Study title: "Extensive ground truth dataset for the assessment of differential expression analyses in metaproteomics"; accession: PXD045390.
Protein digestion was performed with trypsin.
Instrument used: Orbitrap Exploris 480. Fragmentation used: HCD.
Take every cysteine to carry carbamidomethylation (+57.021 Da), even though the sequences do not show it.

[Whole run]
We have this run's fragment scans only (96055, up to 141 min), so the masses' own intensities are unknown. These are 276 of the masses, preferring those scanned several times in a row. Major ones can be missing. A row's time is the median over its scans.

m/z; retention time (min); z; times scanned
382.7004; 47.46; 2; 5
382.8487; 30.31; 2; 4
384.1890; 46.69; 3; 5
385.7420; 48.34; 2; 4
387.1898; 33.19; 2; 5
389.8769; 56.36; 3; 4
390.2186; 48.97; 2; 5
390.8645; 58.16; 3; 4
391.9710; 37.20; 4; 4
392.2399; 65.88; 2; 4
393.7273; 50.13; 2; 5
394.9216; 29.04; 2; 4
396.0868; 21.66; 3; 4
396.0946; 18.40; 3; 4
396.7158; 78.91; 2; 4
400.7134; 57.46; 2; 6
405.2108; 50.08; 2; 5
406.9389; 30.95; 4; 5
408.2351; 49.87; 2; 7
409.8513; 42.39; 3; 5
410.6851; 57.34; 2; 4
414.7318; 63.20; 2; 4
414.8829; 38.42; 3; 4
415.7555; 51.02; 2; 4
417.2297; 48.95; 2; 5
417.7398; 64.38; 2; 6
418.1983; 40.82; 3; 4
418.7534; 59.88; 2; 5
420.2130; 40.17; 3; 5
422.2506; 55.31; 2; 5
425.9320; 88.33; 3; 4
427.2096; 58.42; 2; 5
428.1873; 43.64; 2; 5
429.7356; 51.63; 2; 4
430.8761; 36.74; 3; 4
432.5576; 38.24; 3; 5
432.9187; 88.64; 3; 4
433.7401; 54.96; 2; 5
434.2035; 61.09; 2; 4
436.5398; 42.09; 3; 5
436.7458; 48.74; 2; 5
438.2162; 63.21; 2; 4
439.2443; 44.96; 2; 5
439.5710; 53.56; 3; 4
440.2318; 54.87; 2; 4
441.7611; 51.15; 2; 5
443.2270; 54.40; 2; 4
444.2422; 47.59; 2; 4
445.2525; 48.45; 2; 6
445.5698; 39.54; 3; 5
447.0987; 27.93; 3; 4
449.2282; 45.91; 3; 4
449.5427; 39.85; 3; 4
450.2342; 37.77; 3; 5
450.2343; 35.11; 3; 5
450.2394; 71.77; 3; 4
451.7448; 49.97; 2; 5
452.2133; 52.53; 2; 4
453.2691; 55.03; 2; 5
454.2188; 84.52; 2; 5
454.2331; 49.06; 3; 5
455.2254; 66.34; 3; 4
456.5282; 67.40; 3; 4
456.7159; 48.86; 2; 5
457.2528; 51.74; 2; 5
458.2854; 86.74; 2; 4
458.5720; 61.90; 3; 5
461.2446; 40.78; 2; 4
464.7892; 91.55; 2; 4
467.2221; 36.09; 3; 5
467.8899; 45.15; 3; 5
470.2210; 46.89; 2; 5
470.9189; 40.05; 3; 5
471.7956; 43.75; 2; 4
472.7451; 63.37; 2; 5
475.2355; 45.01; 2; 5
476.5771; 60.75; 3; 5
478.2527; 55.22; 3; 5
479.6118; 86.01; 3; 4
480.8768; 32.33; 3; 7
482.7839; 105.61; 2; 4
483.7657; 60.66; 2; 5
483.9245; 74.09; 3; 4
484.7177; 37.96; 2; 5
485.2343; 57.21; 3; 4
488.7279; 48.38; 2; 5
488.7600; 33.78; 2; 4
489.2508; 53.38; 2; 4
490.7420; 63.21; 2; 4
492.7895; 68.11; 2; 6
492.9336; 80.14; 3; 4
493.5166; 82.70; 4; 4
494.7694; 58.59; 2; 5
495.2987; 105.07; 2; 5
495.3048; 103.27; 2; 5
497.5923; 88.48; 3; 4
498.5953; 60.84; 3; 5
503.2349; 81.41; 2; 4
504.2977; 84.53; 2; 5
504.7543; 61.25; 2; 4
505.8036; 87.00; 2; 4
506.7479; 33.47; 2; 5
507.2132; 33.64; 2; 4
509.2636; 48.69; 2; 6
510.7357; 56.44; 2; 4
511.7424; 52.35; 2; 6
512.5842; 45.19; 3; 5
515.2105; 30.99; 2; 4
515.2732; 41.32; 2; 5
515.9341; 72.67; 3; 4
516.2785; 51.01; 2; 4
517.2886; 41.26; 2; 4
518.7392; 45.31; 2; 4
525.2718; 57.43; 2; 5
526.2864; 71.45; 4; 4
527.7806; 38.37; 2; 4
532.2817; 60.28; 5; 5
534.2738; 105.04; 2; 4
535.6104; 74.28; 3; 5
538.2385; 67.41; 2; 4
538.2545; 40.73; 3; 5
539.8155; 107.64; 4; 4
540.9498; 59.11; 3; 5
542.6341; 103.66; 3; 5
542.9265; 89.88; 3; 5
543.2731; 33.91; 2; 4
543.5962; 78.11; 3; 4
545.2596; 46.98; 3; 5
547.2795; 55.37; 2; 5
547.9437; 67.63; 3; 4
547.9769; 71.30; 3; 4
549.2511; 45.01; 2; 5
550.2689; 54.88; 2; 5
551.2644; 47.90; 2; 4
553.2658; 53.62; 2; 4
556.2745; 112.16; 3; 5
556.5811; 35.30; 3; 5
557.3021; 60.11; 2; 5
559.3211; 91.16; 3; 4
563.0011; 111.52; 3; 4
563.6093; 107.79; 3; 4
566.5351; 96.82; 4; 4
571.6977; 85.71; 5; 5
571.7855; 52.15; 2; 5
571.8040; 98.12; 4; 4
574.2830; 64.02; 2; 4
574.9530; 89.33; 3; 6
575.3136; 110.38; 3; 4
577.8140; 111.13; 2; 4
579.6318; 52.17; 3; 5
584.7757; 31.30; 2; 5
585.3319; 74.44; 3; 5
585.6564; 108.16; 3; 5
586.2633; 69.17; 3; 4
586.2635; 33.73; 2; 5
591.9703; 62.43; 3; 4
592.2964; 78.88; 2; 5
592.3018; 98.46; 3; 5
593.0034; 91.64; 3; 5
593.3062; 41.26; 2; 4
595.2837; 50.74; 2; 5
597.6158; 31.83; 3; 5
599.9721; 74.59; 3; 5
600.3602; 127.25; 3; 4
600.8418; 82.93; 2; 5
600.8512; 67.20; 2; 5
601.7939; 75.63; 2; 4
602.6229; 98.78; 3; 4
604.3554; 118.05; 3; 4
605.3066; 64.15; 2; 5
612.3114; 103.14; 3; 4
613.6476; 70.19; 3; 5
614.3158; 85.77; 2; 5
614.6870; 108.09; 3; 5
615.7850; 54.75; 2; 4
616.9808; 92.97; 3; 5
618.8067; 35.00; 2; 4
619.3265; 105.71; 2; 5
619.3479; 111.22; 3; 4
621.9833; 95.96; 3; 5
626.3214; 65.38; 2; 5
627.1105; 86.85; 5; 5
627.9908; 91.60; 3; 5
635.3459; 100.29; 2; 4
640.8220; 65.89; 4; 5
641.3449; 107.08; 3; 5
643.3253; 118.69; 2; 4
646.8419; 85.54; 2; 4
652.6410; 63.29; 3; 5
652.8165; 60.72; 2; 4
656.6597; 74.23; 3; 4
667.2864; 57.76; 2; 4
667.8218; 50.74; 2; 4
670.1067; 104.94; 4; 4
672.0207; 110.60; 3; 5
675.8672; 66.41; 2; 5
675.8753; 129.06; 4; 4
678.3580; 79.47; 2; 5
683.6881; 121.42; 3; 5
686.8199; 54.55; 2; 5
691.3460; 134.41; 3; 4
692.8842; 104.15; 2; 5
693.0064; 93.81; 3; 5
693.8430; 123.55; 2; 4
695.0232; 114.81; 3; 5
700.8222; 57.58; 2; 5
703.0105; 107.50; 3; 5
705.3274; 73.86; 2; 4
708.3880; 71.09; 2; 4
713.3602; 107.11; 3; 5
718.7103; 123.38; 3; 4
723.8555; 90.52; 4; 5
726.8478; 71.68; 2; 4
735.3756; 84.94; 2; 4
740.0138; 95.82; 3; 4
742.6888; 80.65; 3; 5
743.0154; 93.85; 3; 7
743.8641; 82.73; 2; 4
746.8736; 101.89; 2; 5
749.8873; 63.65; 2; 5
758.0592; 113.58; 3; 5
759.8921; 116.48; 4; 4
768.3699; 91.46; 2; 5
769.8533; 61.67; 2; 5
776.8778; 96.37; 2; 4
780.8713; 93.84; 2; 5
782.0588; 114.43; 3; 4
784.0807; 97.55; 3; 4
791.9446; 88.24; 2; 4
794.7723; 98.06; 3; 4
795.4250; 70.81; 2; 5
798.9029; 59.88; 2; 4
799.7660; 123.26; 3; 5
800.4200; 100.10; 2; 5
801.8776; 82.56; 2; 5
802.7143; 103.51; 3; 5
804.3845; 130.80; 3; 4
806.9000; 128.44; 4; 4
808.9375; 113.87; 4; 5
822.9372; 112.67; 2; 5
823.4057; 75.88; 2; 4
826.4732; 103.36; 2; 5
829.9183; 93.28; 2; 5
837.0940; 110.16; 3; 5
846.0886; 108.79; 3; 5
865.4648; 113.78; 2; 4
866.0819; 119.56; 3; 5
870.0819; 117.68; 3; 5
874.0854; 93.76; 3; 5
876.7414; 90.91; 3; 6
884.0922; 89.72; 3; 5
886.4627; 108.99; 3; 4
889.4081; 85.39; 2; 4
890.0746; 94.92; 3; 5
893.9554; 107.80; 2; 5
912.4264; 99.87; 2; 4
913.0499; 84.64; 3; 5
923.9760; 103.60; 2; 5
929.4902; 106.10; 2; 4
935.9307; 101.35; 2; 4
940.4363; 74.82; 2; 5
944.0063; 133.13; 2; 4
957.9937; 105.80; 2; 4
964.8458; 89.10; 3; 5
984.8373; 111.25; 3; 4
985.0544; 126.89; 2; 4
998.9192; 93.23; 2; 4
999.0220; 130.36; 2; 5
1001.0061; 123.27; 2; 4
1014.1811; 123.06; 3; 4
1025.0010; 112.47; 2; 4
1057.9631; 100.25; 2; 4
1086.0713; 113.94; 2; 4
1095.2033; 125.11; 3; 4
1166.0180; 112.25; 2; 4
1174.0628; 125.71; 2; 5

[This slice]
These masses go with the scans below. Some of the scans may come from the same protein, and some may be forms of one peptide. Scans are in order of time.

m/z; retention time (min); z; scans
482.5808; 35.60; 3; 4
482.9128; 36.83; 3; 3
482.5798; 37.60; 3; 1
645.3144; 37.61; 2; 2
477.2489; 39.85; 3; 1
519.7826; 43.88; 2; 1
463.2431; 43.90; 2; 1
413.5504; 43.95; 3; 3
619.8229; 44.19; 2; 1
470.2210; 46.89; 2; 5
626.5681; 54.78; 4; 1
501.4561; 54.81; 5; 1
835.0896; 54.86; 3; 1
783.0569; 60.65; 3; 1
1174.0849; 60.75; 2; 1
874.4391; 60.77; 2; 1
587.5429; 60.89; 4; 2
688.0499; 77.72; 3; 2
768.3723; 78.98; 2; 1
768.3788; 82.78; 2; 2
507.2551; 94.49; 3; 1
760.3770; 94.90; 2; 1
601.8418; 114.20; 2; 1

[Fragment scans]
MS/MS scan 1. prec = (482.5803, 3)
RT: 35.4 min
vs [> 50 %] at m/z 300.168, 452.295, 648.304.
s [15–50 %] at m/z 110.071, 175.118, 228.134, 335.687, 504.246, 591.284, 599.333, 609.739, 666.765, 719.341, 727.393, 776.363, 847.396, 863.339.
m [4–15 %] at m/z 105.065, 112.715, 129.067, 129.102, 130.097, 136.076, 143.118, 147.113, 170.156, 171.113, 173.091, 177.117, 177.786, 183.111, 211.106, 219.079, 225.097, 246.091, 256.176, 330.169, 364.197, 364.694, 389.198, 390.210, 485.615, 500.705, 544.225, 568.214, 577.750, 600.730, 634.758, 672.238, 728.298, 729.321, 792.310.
Assignment: RVPVM(+15.99)AGAGSNNTR
Assignment confidence: high
Fragment ions:
  175.118 y1
  390.210 y3
  504.246 y4
  591.284 y5
  648.304 y6
  719.341 y7
  776.363 y8
  847.396 y9
  256.176 b2
  177.117 b3^2+
  452.295 b4
  599.333 b5
  300.168 b5^2+
  335.687 b6^2+
  727.393 b7
  364.197 b7^2+
  129.067 int AG
  219.079 int M(+15.99)A

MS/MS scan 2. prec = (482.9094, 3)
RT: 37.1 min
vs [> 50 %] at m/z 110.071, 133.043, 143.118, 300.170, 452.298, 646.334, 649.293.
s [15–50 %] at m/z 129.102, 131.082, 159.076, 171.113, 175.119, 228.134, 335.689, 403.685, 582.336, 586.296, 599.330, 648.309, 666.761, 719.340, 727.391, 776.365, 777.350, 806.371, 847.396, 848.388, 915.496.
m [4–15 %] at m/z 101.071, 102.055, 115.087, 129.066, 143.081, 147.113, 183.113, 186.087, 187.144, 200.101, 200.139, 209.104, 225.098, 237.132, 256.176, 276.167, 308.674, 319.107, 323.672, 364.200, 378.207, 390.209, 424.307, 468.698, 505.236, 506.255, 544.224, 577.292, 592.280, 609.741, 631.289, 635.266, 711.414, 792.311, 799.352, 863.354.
Against scan 1, this peptide measures about 0.99 Da heavier. Shared peaks include scan 1's b4, b5, b5^2+, b6^2+, b7, b7^2+, y1 and y3. Moved by the same mass: scan 1's y4 to 505.236, y6 to 649.293, y8 to 777.350, y9 to 848.388.
Assignment: RVPVM(+15.99)AGAGSN(+0.98)NTR
Assignment confidence: fairly high
Fragment ions:
  175.119 y1
  276.167 y2
  390.209 y3
  505.236 y4
  649.293 y6
  777.350 y8
  848.388 y9
  256.176 b2
  452.298 b4
  599.330 b5
  300.170 b5^2+
  335.689 b6^2+
  727.391 b7
  364.200 b7^2+
  186.087 int GAG
  200.101 int AGA

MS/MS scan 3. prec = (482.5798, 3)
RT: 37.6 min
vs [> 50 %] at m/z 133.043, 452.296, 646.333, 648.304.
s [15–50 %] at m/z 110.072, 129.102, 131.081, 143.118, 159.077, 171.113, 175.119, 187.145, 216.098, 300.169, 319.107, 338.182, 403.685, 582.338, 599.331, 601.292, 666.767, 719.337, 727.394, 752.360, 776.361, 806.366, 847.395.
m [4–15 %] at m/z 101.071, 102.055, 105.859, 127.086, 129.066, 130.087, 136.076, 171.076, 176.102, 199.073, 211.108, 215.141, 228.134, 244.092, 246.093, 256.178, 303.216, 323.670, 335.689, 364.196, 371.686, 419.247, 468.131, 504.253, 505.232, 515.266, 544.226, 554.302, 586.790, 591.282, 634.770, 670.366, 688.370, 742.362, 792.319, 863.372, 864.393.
Same precursor as scan 1, but 2 min later. Shared peaks include that scan's b7^2+, y1, y4, y5, y6, y7, y8 and y9.
Assignment: RVPVM(+15.99)AGAGSNNTR
Assignment confidence: high
Fragment ions:
  175.119 y1
  504.253 y4
  591.282 y5
  648.304 y6
  719.337 y7
  776.361 y8
  847.395 y9
  256.178 b2
  452.296 b4
  599.331 b5
  300.169 b5^2+
  670.366 b6
  335.689 b6^2+
  727.394 b7
  364.196 b7^2+
  216.098 int AGS

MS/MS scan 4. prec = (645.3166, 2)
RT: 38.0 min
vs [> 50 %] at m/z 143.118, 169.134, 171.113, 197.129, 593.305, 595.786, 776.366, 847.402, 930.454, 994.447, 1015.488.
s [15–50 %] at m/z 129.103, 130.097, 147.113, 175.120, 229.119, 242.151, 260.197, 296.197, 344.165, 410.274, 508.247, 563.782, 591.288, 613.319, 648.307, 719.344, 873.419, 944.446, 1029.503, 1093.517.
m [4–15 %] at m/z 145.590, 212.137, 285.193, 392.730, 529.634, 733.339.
Compared with scan 3, this peptide measures about 156.10 Da lighter. Recurring here: scan 3's y1, y5, y6, y7, y8 and y9. Moved by the same mass: scan 3's b4 to 296.197 (b3 here).
Assignment: VPVM(+15.99)AGAGSNNTR
Assignment confidence: high
Fragment ions:
  175.120 y1
  591.288 y5
  648.307 y6
  719.344 y7
  776.366 y8
  847.402 y9
  994.447 y10
  1093.517 y11
  595.786 y12^2+
  197.129 b2
  296.197 b3
  1029.503 y11-CH4SO
  563.782 y12-CH4SO^2+
  169.134 a2
  613.319 precursor-CH4SO^2+
  344.165 int PVM(+15.99)

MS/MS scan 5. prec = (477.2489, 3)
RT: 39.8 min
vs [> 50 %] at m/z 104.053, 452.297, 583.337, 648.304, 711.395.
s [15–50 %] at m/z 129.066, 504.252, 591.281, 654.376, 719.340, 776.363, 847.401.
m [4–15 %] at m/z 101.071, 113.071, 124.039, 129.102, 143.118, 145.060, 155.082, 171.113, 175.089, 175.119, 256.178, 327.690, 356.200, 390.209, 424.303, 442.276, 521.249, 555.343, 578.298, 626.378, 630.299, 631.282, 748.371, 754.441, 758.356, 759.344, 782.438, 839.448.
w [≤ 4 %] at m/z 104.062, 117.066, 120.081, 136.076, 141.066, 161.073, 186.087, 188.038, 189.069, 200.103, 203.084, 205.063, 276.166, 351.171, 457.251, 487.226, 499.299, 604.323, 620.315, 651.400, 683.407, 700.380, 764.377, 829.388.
Compared with scan 3, this peptide measures about 15.99 Da lighter. Shared peaks include scan 3's b4, y1, y4, y5, y6, y7, y8 and y9. Shifted by that mass, divided by the ion's charge: that scan's b5 to 583.337, b6 to 654.376, b6^2+ to 327.690, b7 to 711.395, b7^2+ to 356.200.
Assignment: RVPVMAGAGSNNTR
Assignment confidence: high
Fragment ions:
  175.119 y1
  276.166 y2
  390.209 y3
  504.252 y4
  591.281 y5
  648.304 y6
  719.340 y7
  776.363 y8
  847.401 y9
  256.178 b2
  452.297 b4
  583.337 b5
  654.376 b6
  327.690 b6^2+
  711.395 b7
  356.200 b7^2+
  782.438 b8
  839.448 b9
  487.226 y4-NH3
  630.299 y6-H2O
  631.282 y6-NH3
  351.171 y7-H2O^2+
  758.356 y8-H2O
  759.344 y8-NH3
  829.388 y9-H2O
  120.081 b2-NH3^2+
  424.303 a4
  555.343 a5
  626.378 a6
  754.441 a8
  101.071 int AG-CO
  117.066 int GS-CO
  129.066 int AG
  145.060 int GS
  175.089 int MA-CO
  186.087 int GAG
  200.103 int AGA
  203.084 int MA
  104.053 immonium M

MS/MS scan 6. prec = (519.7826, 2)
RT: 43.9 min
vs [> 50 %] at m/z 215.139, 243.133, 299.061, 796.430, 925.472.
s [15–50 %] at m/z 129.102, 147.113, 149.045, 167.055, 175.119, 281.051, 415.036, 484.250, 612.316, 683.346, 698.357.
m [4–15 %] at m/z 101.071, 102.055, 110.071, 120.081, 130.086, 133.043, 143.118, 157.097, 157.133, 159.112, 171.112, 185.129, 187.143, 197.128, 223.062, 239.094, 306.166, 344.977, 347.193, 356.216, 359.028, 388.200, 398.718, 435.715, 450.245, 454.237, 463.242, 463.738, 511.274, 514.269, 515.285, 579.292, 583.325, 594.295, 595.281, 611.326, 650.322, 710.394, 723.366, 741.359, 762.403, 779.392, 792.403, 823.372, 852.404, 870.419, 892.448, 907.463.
Assignment: IELAQHAEK
Assignment confidence: high
Fragment ions:
  147.113 y1
  347.193 y3
  484.250 y4
  612.316 y5
  683.346 y6
  796.430 y7
  398.718 y7^2+
  925.472 y8
  463.242 y8^2+
  243.133 b2
  356.216 b3
  892.448 b8
  129.102 y1-H2O
  130.086 y1-NH3
  594.295 y5-H2O
  595.281 y5-NH3
  907.463 y8-H2O
  454.237 y8-H2O^2+
  215.139 a2
  511.274 precursor-NH3^2+
  157.133 int LA-CO
  185.129 int LA
  450.245 int LAQH
  101.071 immonium Q
  102.055 immonium E
  110.071 immonium H

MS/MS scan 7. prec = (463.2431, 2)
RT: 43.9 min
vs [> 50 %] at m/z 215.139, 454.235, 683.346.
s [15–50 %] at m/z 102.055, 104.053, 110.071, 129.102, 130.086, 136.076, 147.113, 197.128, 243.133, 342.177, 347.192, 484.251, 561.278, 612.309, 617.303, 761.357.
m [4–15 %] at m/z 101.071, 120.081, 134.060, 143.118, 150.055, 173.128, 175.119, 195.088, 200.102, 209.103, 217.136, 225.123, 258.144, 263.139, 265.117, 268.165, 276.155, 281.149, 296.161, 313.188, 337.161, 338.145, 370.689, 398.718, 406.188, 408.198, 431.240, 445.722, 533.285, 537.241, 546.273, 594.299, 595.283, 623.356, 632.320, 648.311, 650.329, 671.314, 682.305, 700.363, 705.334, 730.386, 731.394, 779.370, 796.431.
Compared with scan 6, the neutral mass is about 113.08 Da lighter. The peaks in common include that scan's y1, y3, y4, y5, y6, y7 and y7^2+. Shifted by that mass: scan 6's b3 to 243.133 (b2 here), b8 to 779.370 (b7 here).
Assignment: ELAQHAEK
Assignment confidence: high
Fragment ions:
  147.113 y1
  276.155 y2
  347.192 y3
  484.251 y4
  612.309 y5
  683.346 y6
  342.177 y6^2+
  796.431 y7
  398.718 y7^2+
  243.133 b2
  650.329 b6
  779.370 b7
  129.102 y1-H2O
  130.086 y1-NH3
  258.144 y2-H2O
  594.299 y5-H2O
  595.283 y5-NH3
  225.123 b2-H2O
  296.161 b3-H2O
  561.278 b5-H2O
  632.320 b6-H2O
  761.357 b7-H2O
  102.055 a1
  215.139 a2
  454.235 precursor-H2O^2+
  200.102 int AQ
  209.103 int HA
  313.188 int LAQ
  337.161 int AQH
  338.145 int HAE
  408.198 int AQHA
  101.071 immonium Q
  110.071 immonium H

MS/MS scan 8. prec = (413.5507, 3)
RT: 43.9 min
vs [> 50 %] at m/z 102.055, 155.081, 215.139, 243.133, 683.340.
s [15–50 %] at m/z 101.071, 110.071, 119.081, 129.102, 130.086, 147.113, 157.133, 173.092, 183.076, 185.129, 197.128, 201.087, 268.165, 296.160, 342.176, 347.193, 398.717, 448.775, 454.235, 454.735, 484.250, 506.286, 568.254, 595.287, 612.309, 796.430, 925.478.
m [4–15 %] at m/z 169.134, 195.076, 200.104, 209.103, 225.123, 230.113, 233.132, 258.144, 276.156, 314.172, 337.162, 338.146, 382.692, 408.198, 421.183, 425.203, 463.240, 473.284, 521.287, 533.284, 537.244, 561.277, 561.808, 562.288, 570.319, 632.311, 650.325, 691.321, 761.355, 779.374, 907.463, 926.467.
Against scan 6, the neutral mass is about 200.08 Da heavier. Recurring here: scan 6's y3, y4, y5, y6, y7, y7^2+, y8 and y8^2+.
Assignment: EAIELAQHAEK
Assignment confidence: high
Fragment ions:
  147.113 y1
  276.156 y2
  347.193 y3
  484.250 y4
  612.309 y5
  683.340 y6
  342.176 y6^2+
  796.430 y7
  398.717 y7^2+
  925.478 y8
  463.240 y8^2+
  201.087 b2
  314.172 b3
  129.102 y1-H2O
  130.086 y1-NH3
  258.144 y2-H2O
  595.287 y5-NH3
  907.463 y8-H2O
  454.235 y8-H2O^2+
  183.076 b2-H2O
  296.160 b3-H2O
  425.203 b4-H2O
  102.055 a1
  173.092 a2
  157.133 int AI-CO
  185.129 int AI
  200.104 int AQ
  209.103 int HA
  215.139 int IE-CO
  225.123 int IE-H2O
  243.133 int IE
  337.162 int AQH
  338.146 int HAE
  408.198 int AQHA
  101.071 immonium Q
  110.071 immonium H
  454.735 y8-H2O^2+ iso1

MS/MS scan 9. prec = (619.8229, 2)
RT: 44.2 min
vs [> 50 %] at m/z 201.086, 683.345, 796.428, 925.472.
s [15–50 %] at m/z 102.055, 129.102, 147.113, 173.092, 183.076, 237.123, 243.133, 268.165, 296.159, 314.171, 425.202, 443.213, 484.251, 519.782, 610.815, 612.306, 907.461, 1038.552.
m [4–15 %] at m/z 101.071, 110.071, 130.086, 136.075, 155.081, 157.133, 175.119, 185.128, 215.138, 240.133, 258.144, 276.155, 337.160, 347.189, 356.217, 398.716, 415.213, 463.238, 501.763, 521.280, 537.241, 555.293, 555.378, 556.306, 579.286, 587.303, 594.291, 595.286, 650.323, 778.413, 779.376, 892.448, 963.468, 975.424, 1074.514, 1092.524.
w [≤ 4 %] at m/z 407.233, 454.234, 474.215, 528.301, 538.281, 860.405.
The same neutral mass as scan 8, at another charge and at about the same time. The peaks in common include that scan's y3, y4, y5, y6, y7, y7^2+, y8 and y8^2+.
Assignment: EAIELAQHAEK
Assignment confidence: high
Fragment ions:
  147.113 y1
  276.155 y2
  347.189 y3
  484.251 y4
  612.306 y5
  683.345 y6
  796.428 y7
  398.716 y7^2+
  925.472 y8
  463.238 y8^2+
  1038.552 y9
  519.782 y9^2+
  555.293 y10^2+
  201.086 b2
  314.171 b3
  443.213 b4
  892.448 b8
  1092.524 b10
  129.102 y1-H2O
  130.086 y1-NH3
  258.144 y2-H2O
  594.291 y5-H2O
  595.286 y5-NH3
  778.413 y7-H2O
  907.461 y8-H2O
  454.234 y8-H2O^2+
  183.076 b2-H2O
  296.159 b3-H2O
  425.202 b4-H2O
  538.281 b5-H2O
  1074.514 b10-H2O
  102.055 a1
  173.092 a2
  610.815 precursor-H2O^2+
  157.133 int AI-CO
  185.128 int AI
  215.138 int IE-CO
  243.133 int IE
  337.160 int AQH
  356.217 int IEL
  101.071 immonium Q
  110.071 immonium H

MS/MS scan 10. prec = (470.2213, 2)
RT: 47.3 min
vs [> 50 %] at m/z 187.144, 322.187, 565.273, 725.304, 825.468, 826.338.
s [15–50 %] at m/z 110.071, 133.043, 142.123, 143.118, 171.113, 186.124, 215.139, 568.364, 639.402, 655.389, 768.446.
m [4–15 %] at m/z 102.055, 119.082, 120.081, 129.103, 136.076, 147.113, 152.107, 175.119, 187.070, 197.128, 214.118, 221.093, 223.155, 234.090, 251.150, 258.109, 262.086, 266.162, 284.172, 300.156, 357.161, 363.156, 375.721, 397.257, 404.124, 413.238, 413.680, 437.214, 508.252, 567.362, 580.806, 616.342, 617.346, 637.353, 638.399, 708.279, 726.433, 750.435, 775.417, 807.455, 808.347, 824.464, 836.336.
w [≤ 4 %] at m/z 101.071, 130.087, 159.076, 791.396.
Assignment: ITCGADFR
Assignment confidence: high
Fragment ions:
  175.119 y1
  322.187 y2
  437.214 y3
  508.252 y4
  565.273 y5
  725.304 y6
  363.156 y6^2+
  413.680 y7^2+
  215.139 b2
  708.279 y6-NH3
  808.347 y7-H2O
  197.128 b2-H2O
  357.161 b3-H2O
  187.144 a2
  159.076 int AD-CO
  187.070 int AD
  234.090 int TC-CO
  262.086 int TC
  404.124 int CGAD
  120.081 immonium F
  133.043 immonium C(cam)
Further peaks fit a co-eluting peptide: LGEAGLLHK, charge 2, m/z 469.28; its peaks: y1 147.113, b2 171.113, y2 284.172, b3 300.156, y3 397.257, y5 567.362, y6 638.399, y8 824.464

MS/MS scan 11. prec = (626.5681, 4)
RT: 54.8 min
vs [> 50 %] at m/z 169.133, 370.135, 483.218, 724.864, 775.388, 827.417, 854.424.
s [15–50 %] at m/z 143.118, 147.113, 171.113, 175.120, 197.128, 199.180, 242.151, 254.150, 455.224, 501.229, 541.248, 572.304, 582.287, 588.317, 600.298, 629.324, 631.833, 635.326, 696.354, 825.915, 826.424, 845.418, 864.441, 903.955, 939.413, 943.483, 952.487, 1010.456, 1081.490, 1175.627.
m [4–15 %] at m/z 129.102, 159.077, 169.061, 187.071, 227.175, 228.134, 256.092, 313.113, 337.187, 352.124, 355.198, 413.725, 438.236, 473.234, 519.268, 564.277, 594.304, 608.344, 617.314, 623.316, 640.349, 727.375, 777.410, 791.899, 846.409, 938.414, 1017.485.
Assignment: EGSGGLVPVGTTGESPTLSHAEHKR
Assignment confidence: high
Fragment ions:
  175.120 y1
  640.349 y5
  777.410 y6
  864.441 y7
  1175.627 y10
  588.317 y10^2+
  631.833 y11^2+
  696.354 y12^2+
  724.864 y13^2+
  775.388 y14^2+
  825.915 y15^2+
  854.424 y16^2+
  903.955 y17^2+
  952.487 y18^2+
  635.326 y18^3+
  594.304 y24^4+
  187.071 b2
  501.229 b6
  600.298 b7
  845.418 y16-H2O^2+
  943.483 y18-H2O^2+
  169.061 b2-H2O
  256.092 b3-H2O
  313.113 b4-H2O
  370.135 b5-H2O
  483.218 b6-H2O
  582.287 b7-H2O
  159.077 a2
  473.234 a6
  572.304 a7
  143.118 int GL-CO
  169.133 int VP-CO
  171.113 int GL
  197.128 int VP
  228.134 int GGL
  254.150 int PVG
  355.198 int PVGT
  826.424 y15^2+ iso1

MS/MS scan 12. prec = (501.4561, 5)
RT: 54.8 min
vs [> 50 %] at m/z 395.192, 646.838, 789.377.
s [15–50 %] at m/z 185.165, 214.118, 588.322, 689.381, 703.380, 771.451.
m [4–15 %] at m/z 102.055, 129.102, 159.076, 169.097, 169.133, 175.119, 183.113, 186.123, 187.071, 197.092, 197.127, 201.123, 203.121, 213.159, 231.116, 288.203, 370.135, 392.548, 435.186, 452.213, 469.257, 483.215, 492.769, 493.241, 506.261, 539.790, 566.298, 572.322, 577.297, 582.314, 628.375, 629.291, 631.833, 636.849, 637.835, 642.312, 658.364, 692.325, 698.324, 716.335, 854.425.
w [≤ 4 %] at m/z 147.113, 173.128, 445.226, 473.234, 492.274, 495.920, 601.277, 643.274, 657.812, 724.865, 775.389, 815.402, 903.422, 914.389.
Same neutral mass as scan 11, in a different charge state and at about the same time. The peaks in common include that scan's b2, y1, y10^2+, y11^2+, y13^2+, y14^2+ and y16^2+.
Assignment: EGSGGLVPVGTTGESPTLSHAEHKR
Assignment confidence: fairly high
Fragment ions:
  175.119 y1
  539.790 y9^2+
  588.322 y10^2+
  392.548 y10^3+
  631.833 y11^2+
  724.865 y13^2+
  775.389 y14^2+
  854.425 y16^2+
  187.071 b2
  370.135 b5-H2O
  483.215 b6-H2O
  102.055 a1
  159.076 a2
Further peaks fit a co-eluting peptide: VNPDAPFDK, charge 2, m/z 501.75; its peaks: y1 147.113, b2 214.118, y4 506.261, y5 577.297, y6 692.325, y7 789.377, y8 903.422

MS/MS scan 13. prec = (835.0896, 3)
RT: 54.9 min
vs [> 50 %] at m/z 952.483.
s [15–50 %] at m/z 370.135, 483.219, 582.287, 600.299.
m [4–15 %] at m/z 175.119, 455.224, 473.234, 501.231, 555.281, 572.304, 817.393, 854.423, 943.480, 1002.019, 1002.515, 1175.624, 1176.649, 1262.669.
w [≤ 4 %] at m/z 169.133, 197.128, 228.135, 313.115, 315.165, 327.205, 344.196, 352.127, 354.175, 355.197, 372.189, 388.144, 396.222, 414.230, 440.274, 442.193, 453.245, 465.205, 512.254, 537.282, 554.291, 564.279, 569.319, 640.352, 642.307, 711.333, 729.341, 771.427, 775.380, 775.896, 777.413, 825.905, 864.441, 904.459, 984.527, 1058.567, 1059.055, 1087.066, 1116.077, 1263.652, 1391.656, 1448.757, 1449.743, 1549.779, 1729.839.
The same neutral mass as scan 12, at another charge and at about the same time. Recurring here: scan 12's y1, y14^2+ and y16^2+.
Assignment: EGSGGLVPVGTTGESPTLSHAEHKR
Assignment confidence: high
Fragment ions:
  175.119 y1
  440.274 y3
  569.319 y4
  640.352 y5
  777.413 y6
  864.441 y7
  1175.624 y10
  1262.669 y11
  1549.779 y14
  775.380 y14^2+
  825.905 y15^2+
  854.423 y16^2+
  952.483 y18^2+
  1002.019 y19^2+
  1058.567 y20^2+
  1087.066 y21^2+
  388.144 b5
  501.231 b6
  600.299 b7
  817.393 y15-NH3^2+
  943.480 y18-H2O^2+
  313.115 b4-H2O
  370.135 b5-H2O
  483.219 b6-H2O
  582.287 b7-H2O
  473.234 a6
  572.304 a7
  169.133 int VP-CO
  197.128 int VP
  228.135 int GGL
  315.165 int SGGL
  327.205 int GGLV
  355.197 int PVGT
  1002.515 y19^2+ iso1

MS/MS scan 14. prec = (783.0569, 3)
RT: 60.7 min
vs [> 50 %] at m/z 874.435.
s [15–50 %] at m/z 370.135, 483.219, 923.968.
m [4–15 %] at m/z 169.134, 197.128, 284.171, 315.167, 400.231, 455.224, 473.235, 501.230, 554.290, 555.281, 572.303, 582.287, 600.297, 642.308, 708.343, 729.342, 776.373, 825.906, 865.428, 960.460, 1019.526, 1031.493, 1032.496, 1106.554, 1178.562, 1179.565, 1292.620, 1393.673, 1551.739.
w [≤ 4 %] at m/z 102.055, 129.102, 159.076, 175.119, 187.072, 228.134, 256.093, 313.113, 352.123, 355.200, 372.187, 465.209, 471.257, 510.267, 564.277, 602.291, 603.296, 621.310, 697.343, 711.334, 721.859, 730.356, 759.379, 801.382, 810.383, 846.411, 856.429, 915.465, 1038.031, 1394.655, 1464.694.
Relative to scan 11, this peptide measures about 156.09 Da lighter. The peaks in common include that scan's b2, b6 and b7. Moved by the same mass, divided by the ion's charge: that scan's y6 to 621.310 (y5 here), y7 to 708.343 (y6 here), y10 to 1019.526 (y9 here), y10^2+ to 510.267 (y9^2+ here), y16^2+ to 776.373 (y15^2+ here).
Assignment: EGSGGLVPVGTTGESPTLSHAEHK
Assignment confidence: high
Fragment ions:
  284.171 y2
  621.310 y5
  708.343 y6
  1019.526 y9
  510.267 y9^2+
  1106.554 y10
  1292.620 y12
  1393.673 y13
  1551.739 y15
  776.373 y15^2+
  825.906 y16^2+
  874.435 y17^2+
  923.968 y18^2+
  187.072 b2
  501.230 b6
  600.297 b7
  1032.496 b22^2+
  129.102 y1-H2O
  603.296 y5-H2O
  865.428 y17-H2O^2+
  256.093 b3-H2O
  313.113 b4-H2O
  370.135 b5-H2O
  483.219 b6-H2O
  582.287 b7-H2O
  102.055 a1
  159.076 a2
  473.235 a6
  572.303 a7
  169.134 int VP-CO
  197.128 int VP
  228.134 int GGL
  315.167 int SGGL
  355.200 int PVGT

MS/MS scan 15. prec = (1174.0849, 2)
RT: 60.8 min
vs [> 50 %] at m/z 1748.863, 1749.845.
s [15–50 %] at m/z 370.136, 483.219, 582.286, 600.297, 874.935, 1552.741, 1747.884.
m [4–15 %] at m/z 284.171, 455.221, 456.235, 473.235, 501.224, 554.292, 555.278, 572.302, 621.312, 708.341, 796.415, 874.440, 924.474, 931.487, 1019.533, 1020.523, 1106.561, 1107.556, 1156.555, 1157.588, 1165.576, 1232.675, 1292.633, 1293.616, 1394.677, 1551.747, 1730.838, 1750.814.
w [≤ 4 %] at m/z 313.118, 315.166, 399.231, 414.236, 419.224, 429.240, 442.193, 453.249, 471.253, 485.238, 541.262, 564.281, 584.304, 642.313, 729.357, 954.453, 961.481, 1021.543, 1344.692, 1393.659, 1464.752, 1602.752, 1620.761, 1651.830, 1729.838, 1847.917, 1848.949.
Same neutral mass as scan 14, in a different charge state and at about the same time. Recurring here: scan 14's y5, y6, y9, y10, y12, y13, y15 and y17^2+.
Assignment: EGSGGLVPVGTTGESPTLSHAEHK
Assignment confidence: fairly high
Fragment ions:
  284.171 y2
  621.312 y5
  708.341 y6
  1019.533 y9
  1106.561 y10
  1292.633 y12
  1393.659 y13
  1551.747 y15
  1747.884 y17
  874.440 y17^2+
  501.224 b6
  600.297 b7
  796.415 b9
  1729.838 y17-H2O
  1730.838 y17-NH3
  313.118 b4-H2O
  370.136 b5-H2O
  483.219 b6-H2O
  582.286 b7-H2O
  473.235 a6
  572.302 a7
  1165.576 precursor-NH3^2+
  315.166 int SGGL
  1107.556 y10 iso1
  1552.741 y15 iso1

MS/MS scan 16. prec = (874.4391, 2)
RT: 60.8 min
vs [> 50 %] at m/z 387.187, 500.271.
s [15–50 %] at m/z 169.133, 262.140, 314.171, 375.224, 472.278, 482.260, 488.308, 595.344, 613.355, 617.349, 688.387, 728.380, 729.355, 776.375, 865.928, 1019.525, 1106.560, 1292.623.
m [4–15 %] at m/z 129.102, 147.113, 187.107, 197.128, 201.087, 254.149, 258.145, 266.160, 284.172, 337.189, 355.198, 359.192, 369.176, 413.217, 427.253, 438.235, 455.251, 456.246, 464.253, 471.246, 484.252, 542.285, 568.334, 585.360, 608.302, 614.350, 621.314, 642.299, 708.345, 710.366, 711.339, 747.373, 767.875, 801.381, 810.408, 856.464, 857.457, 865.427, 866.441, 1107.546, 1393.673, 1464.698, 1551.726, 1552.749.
Relative to scan 14, the neutral mass is about 599.29 Da lighter. Shared peaks include scan 14's y2, y5, y6, y9, y10, y12, y13 and y15^2+.
Assignment: PVGTTGESPTLSHAEHK
Assignment confidence: high
Fragment ions:
  147.113 y1
  284.172 y2
  413.217 y3
  484.252 y4
  621.314 y5
  708.345 y6
  1019.525 y9
  1106.560 y10
  1292.623 y12
  1393.673 y13
  776.375 y15^2+
  197.128 b2
  254.149 b3
  355.198 b4
  456.246 b5
  1464.698 b15
  801.381 b16^2+
  129.102 y1-H2O
  266.160 y2-H2O
  337.189 b4-H2O
  438.235 b5-H2O
  711.339 b8-H2O
  169.133 a2
  865.427 precursor-H2O^2+
  865.928 precursor-NH3^2+
  258.145 int VGT
  359.192 int VGTT

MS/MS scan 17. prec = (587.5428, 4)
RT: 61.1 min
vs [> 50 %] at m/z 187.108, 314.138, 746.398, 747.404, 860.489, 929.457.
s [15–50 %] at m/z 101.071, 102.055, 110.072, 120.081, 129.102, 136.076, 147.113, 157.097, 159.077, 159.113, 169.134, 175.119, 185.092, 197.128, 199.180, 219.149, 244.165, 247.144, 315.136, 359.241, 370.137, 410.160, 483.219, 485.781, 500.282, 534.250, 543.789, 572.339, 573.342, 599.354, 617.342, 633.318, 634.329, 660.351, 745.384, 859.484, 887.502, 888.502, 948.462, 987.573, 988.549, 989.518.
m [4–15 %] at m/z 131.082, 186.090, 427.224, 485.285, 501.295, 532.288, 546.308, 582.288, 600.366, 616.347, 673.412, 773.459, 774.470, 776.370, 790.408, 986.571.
Assignment: EGSGGLVPVGTTGESPTLSHAEHK
Assignment confidence: low
Fragment ions:
  147.113 y1
  776.370 y15^2+
  129.102 y1-H2O
  370.137 b5-H2O
  483.219 b6-H2O
  582.288 b7-H2O
  102.055 a1
  159.077 a2
  110.072 immonium H

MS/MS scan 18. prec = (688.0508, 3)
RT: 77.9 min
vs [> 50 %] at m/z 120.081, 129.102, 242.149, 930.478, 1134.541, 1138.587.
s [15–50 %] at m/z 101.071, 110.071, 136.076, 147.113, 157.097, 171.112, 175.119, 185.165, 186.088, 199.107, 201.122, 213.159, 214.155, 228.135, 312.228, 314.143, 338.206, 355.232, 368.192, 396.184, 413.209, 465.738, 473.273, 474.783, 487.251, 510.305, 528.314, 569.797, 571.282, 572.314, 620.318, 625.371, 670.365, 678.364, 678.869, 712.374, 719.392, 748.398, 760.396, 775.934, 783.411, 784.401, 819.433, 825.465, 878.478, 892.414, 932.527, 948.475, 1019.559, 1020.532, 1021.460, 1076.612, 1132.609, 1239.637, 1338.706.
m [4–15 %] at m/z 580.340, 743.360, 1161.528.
Assignment: VGANAVLVVTPYYNKPTQK
Assignment confidence: high
Fragment ions:
  147.113 y1
  473.273 y4
  878.478 y7
  1138.587 y9
  569.797 y9^2+
  1239.637 y10
  620.318 y10^2+
  1338.706 y11
  719.392 y12^2+
  775.934 y13^2+
  825.465 y14^2+
  157.097 b2
  228.135 b3
  413.209 b5
  625.371 b7
  396.184 b5-NH3
  129.102 a2
  312.228 int VLV
  101.071 immonium Q
  136.076 immonium Y
Further peaks fit a co-eluting peptide: IQIESFSPSPDR, charge 2, m/z 688.35; its peaks: y1 175.119, b2 242.149, b3 355.232, y5 571.282, y8 892.414, y9 1021.460, y10 1134.541

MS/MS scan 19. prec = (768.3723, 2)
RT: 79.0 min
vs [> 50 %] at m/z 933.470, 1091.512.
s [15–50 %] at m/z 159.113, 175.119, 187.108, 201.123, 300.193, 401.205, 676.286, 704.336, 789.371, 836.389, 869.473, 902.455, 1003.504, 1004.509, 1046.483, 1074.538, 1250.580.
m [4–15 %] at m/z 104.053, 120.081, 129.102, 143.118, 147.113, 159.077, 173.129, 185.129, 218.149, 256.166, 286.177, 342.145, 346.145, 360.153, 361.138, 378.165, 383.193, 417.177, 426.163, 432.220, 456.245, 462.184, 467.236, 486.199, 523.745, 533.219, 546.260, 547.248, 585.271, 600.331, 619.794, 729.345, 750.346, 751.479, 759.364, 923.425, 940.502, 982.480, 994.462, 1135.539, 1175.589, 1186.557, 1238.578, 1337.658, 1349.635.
Assignment: SVVDMAPETM(+15.99)GALAK
Assignment confidence: high
Fragment ions:
  147.113 y1
  218.149 y2
  933.470 y9
  467.236 y9^2+
  1004.509 y10
  1135.539 y11
  1250.580 y12
  1349.635 y13
  187.108 b2
  286.177 b3
  401.205 b4
  129.102 y1-H2O
  201.123 y2-NH3
  869.473 y9-CH4SO
  383.193 b4-H2O
  585.271 b6-H2O
  159.113 a2
  759.364 precursor-H2O^2+
  256.166 int ALA
  346.145 int VDM
  417.177 int VDMA
  104.053 immonium M

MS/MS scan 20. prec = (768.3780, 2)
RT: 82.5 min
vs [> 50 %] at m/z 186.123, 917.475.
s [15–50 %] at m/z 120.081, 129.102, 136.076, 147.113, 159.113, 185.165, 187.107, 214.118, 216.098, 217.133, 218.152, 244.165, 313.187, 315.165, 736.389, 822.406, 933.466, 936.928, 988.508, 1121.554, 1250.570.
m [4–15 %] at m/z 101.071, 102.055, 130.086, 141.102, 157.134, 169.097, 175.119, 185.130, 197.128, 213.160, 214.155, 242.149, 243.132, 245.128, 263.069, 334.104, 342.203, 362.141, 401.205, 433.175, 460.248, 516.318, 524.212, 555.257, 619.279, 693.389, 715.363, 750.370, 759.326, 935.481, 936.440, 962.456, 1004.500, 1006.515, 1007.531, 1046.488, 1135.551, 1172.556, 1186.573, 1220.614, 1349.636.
The same precursor as scan 19, but 3 min later. A modification may sit on another residue here, which would move the fragments between the two sites. The peaks in common include that scan's b2, b4, y1, y2, y11, y12 and y13.
Assignment: SVVDM(+15.99)APETMGALAK
Assignment confidence: high
Fragment ions:
  147.113 y1
  218.152 y2
  917.475 y9
  988.508 y10
  1135.551 y11
  1250.570 y12
  1349.636 y13
  187.107 b2
  401.205 b4
  619.279 b6
  129.102 y1-H2O
  130.086 y1-NH3
  1186.573 y12-CH4SO
  169.097 b2-H2O
  159.113 a2
  242.149 int GAL
  313.187 int GALA
  334.104 int DM(+15.99)A
  433.175 int VDM(+15.99)A
  102.055 immonium E

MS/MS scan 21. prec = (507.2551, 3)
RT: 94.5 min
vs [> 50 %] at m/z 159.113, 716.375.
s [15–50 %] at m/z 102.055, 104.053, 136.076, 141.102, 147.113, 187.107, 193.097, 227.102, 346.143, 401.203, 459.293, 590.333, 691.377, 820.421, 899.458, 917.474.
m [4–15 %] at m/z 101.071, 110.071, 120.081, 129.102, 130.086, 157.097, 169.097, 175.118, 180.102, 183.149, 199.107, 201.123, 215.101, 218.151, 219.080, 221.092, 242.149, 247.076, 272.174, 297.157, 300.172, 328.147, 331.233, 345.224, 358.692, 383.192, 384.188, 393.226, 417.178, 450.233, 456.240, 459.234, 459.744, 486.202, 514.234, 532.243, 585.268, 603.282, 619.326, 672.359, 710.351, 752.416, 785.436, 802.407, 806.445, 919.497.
Compared with scan 19, the neutral mass is about 15.99 Da lighter. The peaks in common include that scan's b2, b4, y1 and y2. Shifted by that mass: scan 19's y9 to 917.474.
Assignment: SVVDMAPETMGALAK
Assignment confidence: high
Fragment ions:
  147.113 y1
  218.151 y2
  331.233 y3
  459.293 y5
  590.333 y6
  691.377 y7
  820.421 y8
  917.474 y9
  187.107 b2
  401.203 b4
  532.243 b5
  603.282 b6
  129.102 y1-H2O
  130.086 y1-NH3
  201.123 y2-NH3
  802.407 y8-H2O
  899.458 y9-H2O
  450.233 y9-H2O^2+
  169.097 b2-H2O
  383.192 b4-H2O
  514.234 b5-H2O
  585.268 b6-H2O
  159.113 a2
  199.107 int PE-CO
  215.101 int VD
  219.080 int DM-CO
  227.102 int PE
  242.149 int GAL
  247.076 int DM
  346.143 int VDM
  417.178 int VDMA
  102.055 immonium E
  104.053 immonium M

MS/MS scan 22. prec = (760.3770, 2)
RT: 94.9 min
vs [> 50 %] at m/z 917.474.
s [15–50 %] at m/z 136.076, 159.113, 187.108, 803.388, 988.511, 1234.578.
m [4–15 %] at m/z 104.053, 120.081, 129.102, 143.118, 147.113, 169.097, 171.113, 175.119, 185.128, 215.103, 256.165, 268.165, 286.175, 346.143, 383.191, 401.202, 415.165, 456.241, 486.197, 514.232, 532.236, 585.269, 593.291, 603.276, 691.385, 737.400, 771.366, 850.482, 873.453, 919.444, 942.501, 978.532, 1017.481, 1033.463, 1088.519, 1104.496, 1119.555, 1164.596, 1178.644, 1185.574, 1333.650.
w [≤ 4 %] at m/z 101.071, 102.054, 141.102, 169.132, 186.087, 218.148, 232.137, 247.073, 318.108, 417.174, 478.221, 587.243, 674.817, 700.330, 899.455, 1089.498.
Same neutral mass as scan 21, at another charge and at about the same time. The peaks in common include that scan's b2, b4, b5, b6, y1, y2, y7 and y9.
Assignment: SVVDMAPETMGALAK
Assignment confidence: high
Fragment ions:
  147.113 y1
  218.148 y2
  691.385 y7
  917.474 y9
  988.511 y10
  1119.555 y11
  1234.578 y12
  1333.650 y13
  187.108 b2
  286.175 b3
  401.202 b4
  532.236 b5
  603.276 b6
  700.330 b7
  129.102 y1-H2O
  803.388 y8-NH3
  899.455 y9-H2O
  169.097 b2-H2O
  268.165 b3-H2O
  383.191 b4-H2O
  514.232 b5-H2O
  585.269 b6-H2O
  159.113 a2
  185.128 int AL
  215.103 int VD
  247.073 int DM
  256.165 int ALA
  346.143 int VDM
  415.165 int DMAP
  102.054 immonium E
  104.053 immonium M

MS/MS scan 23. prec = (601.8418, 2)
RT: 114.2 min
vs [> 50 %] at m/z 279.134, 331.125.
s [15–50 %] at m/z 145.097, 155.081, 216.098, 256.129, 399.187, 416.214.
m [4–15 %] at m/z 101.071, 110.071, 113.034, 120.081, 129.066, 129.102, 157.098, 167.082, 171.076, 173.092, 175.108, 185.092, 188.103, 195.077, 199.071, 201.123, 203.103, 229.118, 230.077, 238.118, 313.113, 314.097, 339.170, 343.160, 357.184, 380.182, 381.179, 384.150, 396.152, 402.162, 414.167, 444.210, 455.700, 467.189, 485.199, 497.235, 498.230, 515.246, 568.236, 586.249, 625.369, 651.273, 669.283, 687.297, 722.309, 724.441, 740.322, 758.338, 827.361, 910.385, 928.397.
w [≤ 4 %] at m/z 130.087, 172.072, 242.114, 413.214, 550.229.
Compared with scan 18, the neutral mass is about 859.46 Da lighter. Recurring here: scan 18's b2, b5 and b7. Shifted by that mass: that scan's y10 to 380.182 (y3 here).
Assignment: VGANAVLVVTPY
Assignment confidence: medium
Fragment ions:
  279.134 y2
  380.182 y3
  157.098 b2
  413.214 b5
  625.369 b7
  724.441 b8
  129.102 a2

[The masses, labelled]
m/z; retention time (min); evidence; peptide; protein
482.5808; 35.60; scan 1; RVPVM(+15.99)AGAGSNNTR; mosA
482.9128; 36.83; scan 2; RVPVM(+15.99)AGAGSN(+0.98)NTR; mosA
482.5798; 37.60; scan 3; RVPVM(+15.99)AGAGSNNTR; mosA
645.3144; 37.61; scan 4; VPVM(+15.99)AGAGSNNTR; mosA
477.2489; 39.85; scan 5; RVPVMAGAGSNNTR; mosA
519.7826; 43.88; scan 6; IELAQHAEK; mosA
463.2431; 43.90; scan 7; ELAQHAEK; mosA
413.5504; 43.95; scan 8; EAIELAQHAEK; mosA
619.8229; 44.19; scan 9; EAIELAQHAEK; mosA
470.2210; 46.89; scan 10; ITCGADFR; mosA
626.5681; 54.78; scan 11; EGSGGLVPVGTTGESPTLSHAEHKR; mosA
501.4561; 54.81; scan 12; EGSGGLVPVGTTGESPTLSHAEHKR; mosA
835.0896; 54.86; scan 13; EGSGGLVPVGTTGESPTLSHAEHKR; mosA
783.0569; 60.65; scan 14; EGSGGLVPVGTTGESPTLSHAEHK; mosA
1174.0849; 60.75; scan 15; EGSGGLVPVGTTGESPTLSHAEHK; mosA
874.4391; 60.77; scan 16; PVGTTGESPTLSHAEHK; mosA
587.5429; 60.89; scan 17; EGSGGLVPVGTTGESPTLSHAEHK (uncertain); mosA, if the peptide is right
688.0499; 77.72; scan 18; VGANAVLVVTPYYNKPTQK; mosA
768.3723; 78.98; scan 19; SVVDMAPETM(+15.99)GALAK; mosA
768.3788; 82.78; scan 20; SVVDM(+15.99)APETMGALAK; mosA
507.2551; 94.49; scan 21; SVVDMAPETMGALAK; mosA
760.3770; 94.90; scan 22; SVVDMAPETMGALAK; mosA
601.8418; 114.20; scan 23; VGANAVLVVTPY (uncertain); mosA, if the peptide is right

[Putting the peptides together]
- Scans 1, 2, 3, 4, 5, 6, 7, 8, 9, 10, 11, 12, 13, 14, 15, 16, 18, 19, 20, 21 and 22: 11 peptides of 4-hydroxy-tetrahydrodipicolinate synthase (mosA, Q1MJ63, Rhizobium johnstonii). These scans cover residues 34-58, 70-113, 139-153 and 176-183 of its 294 residues. Scans 17 and 23 may belong here too.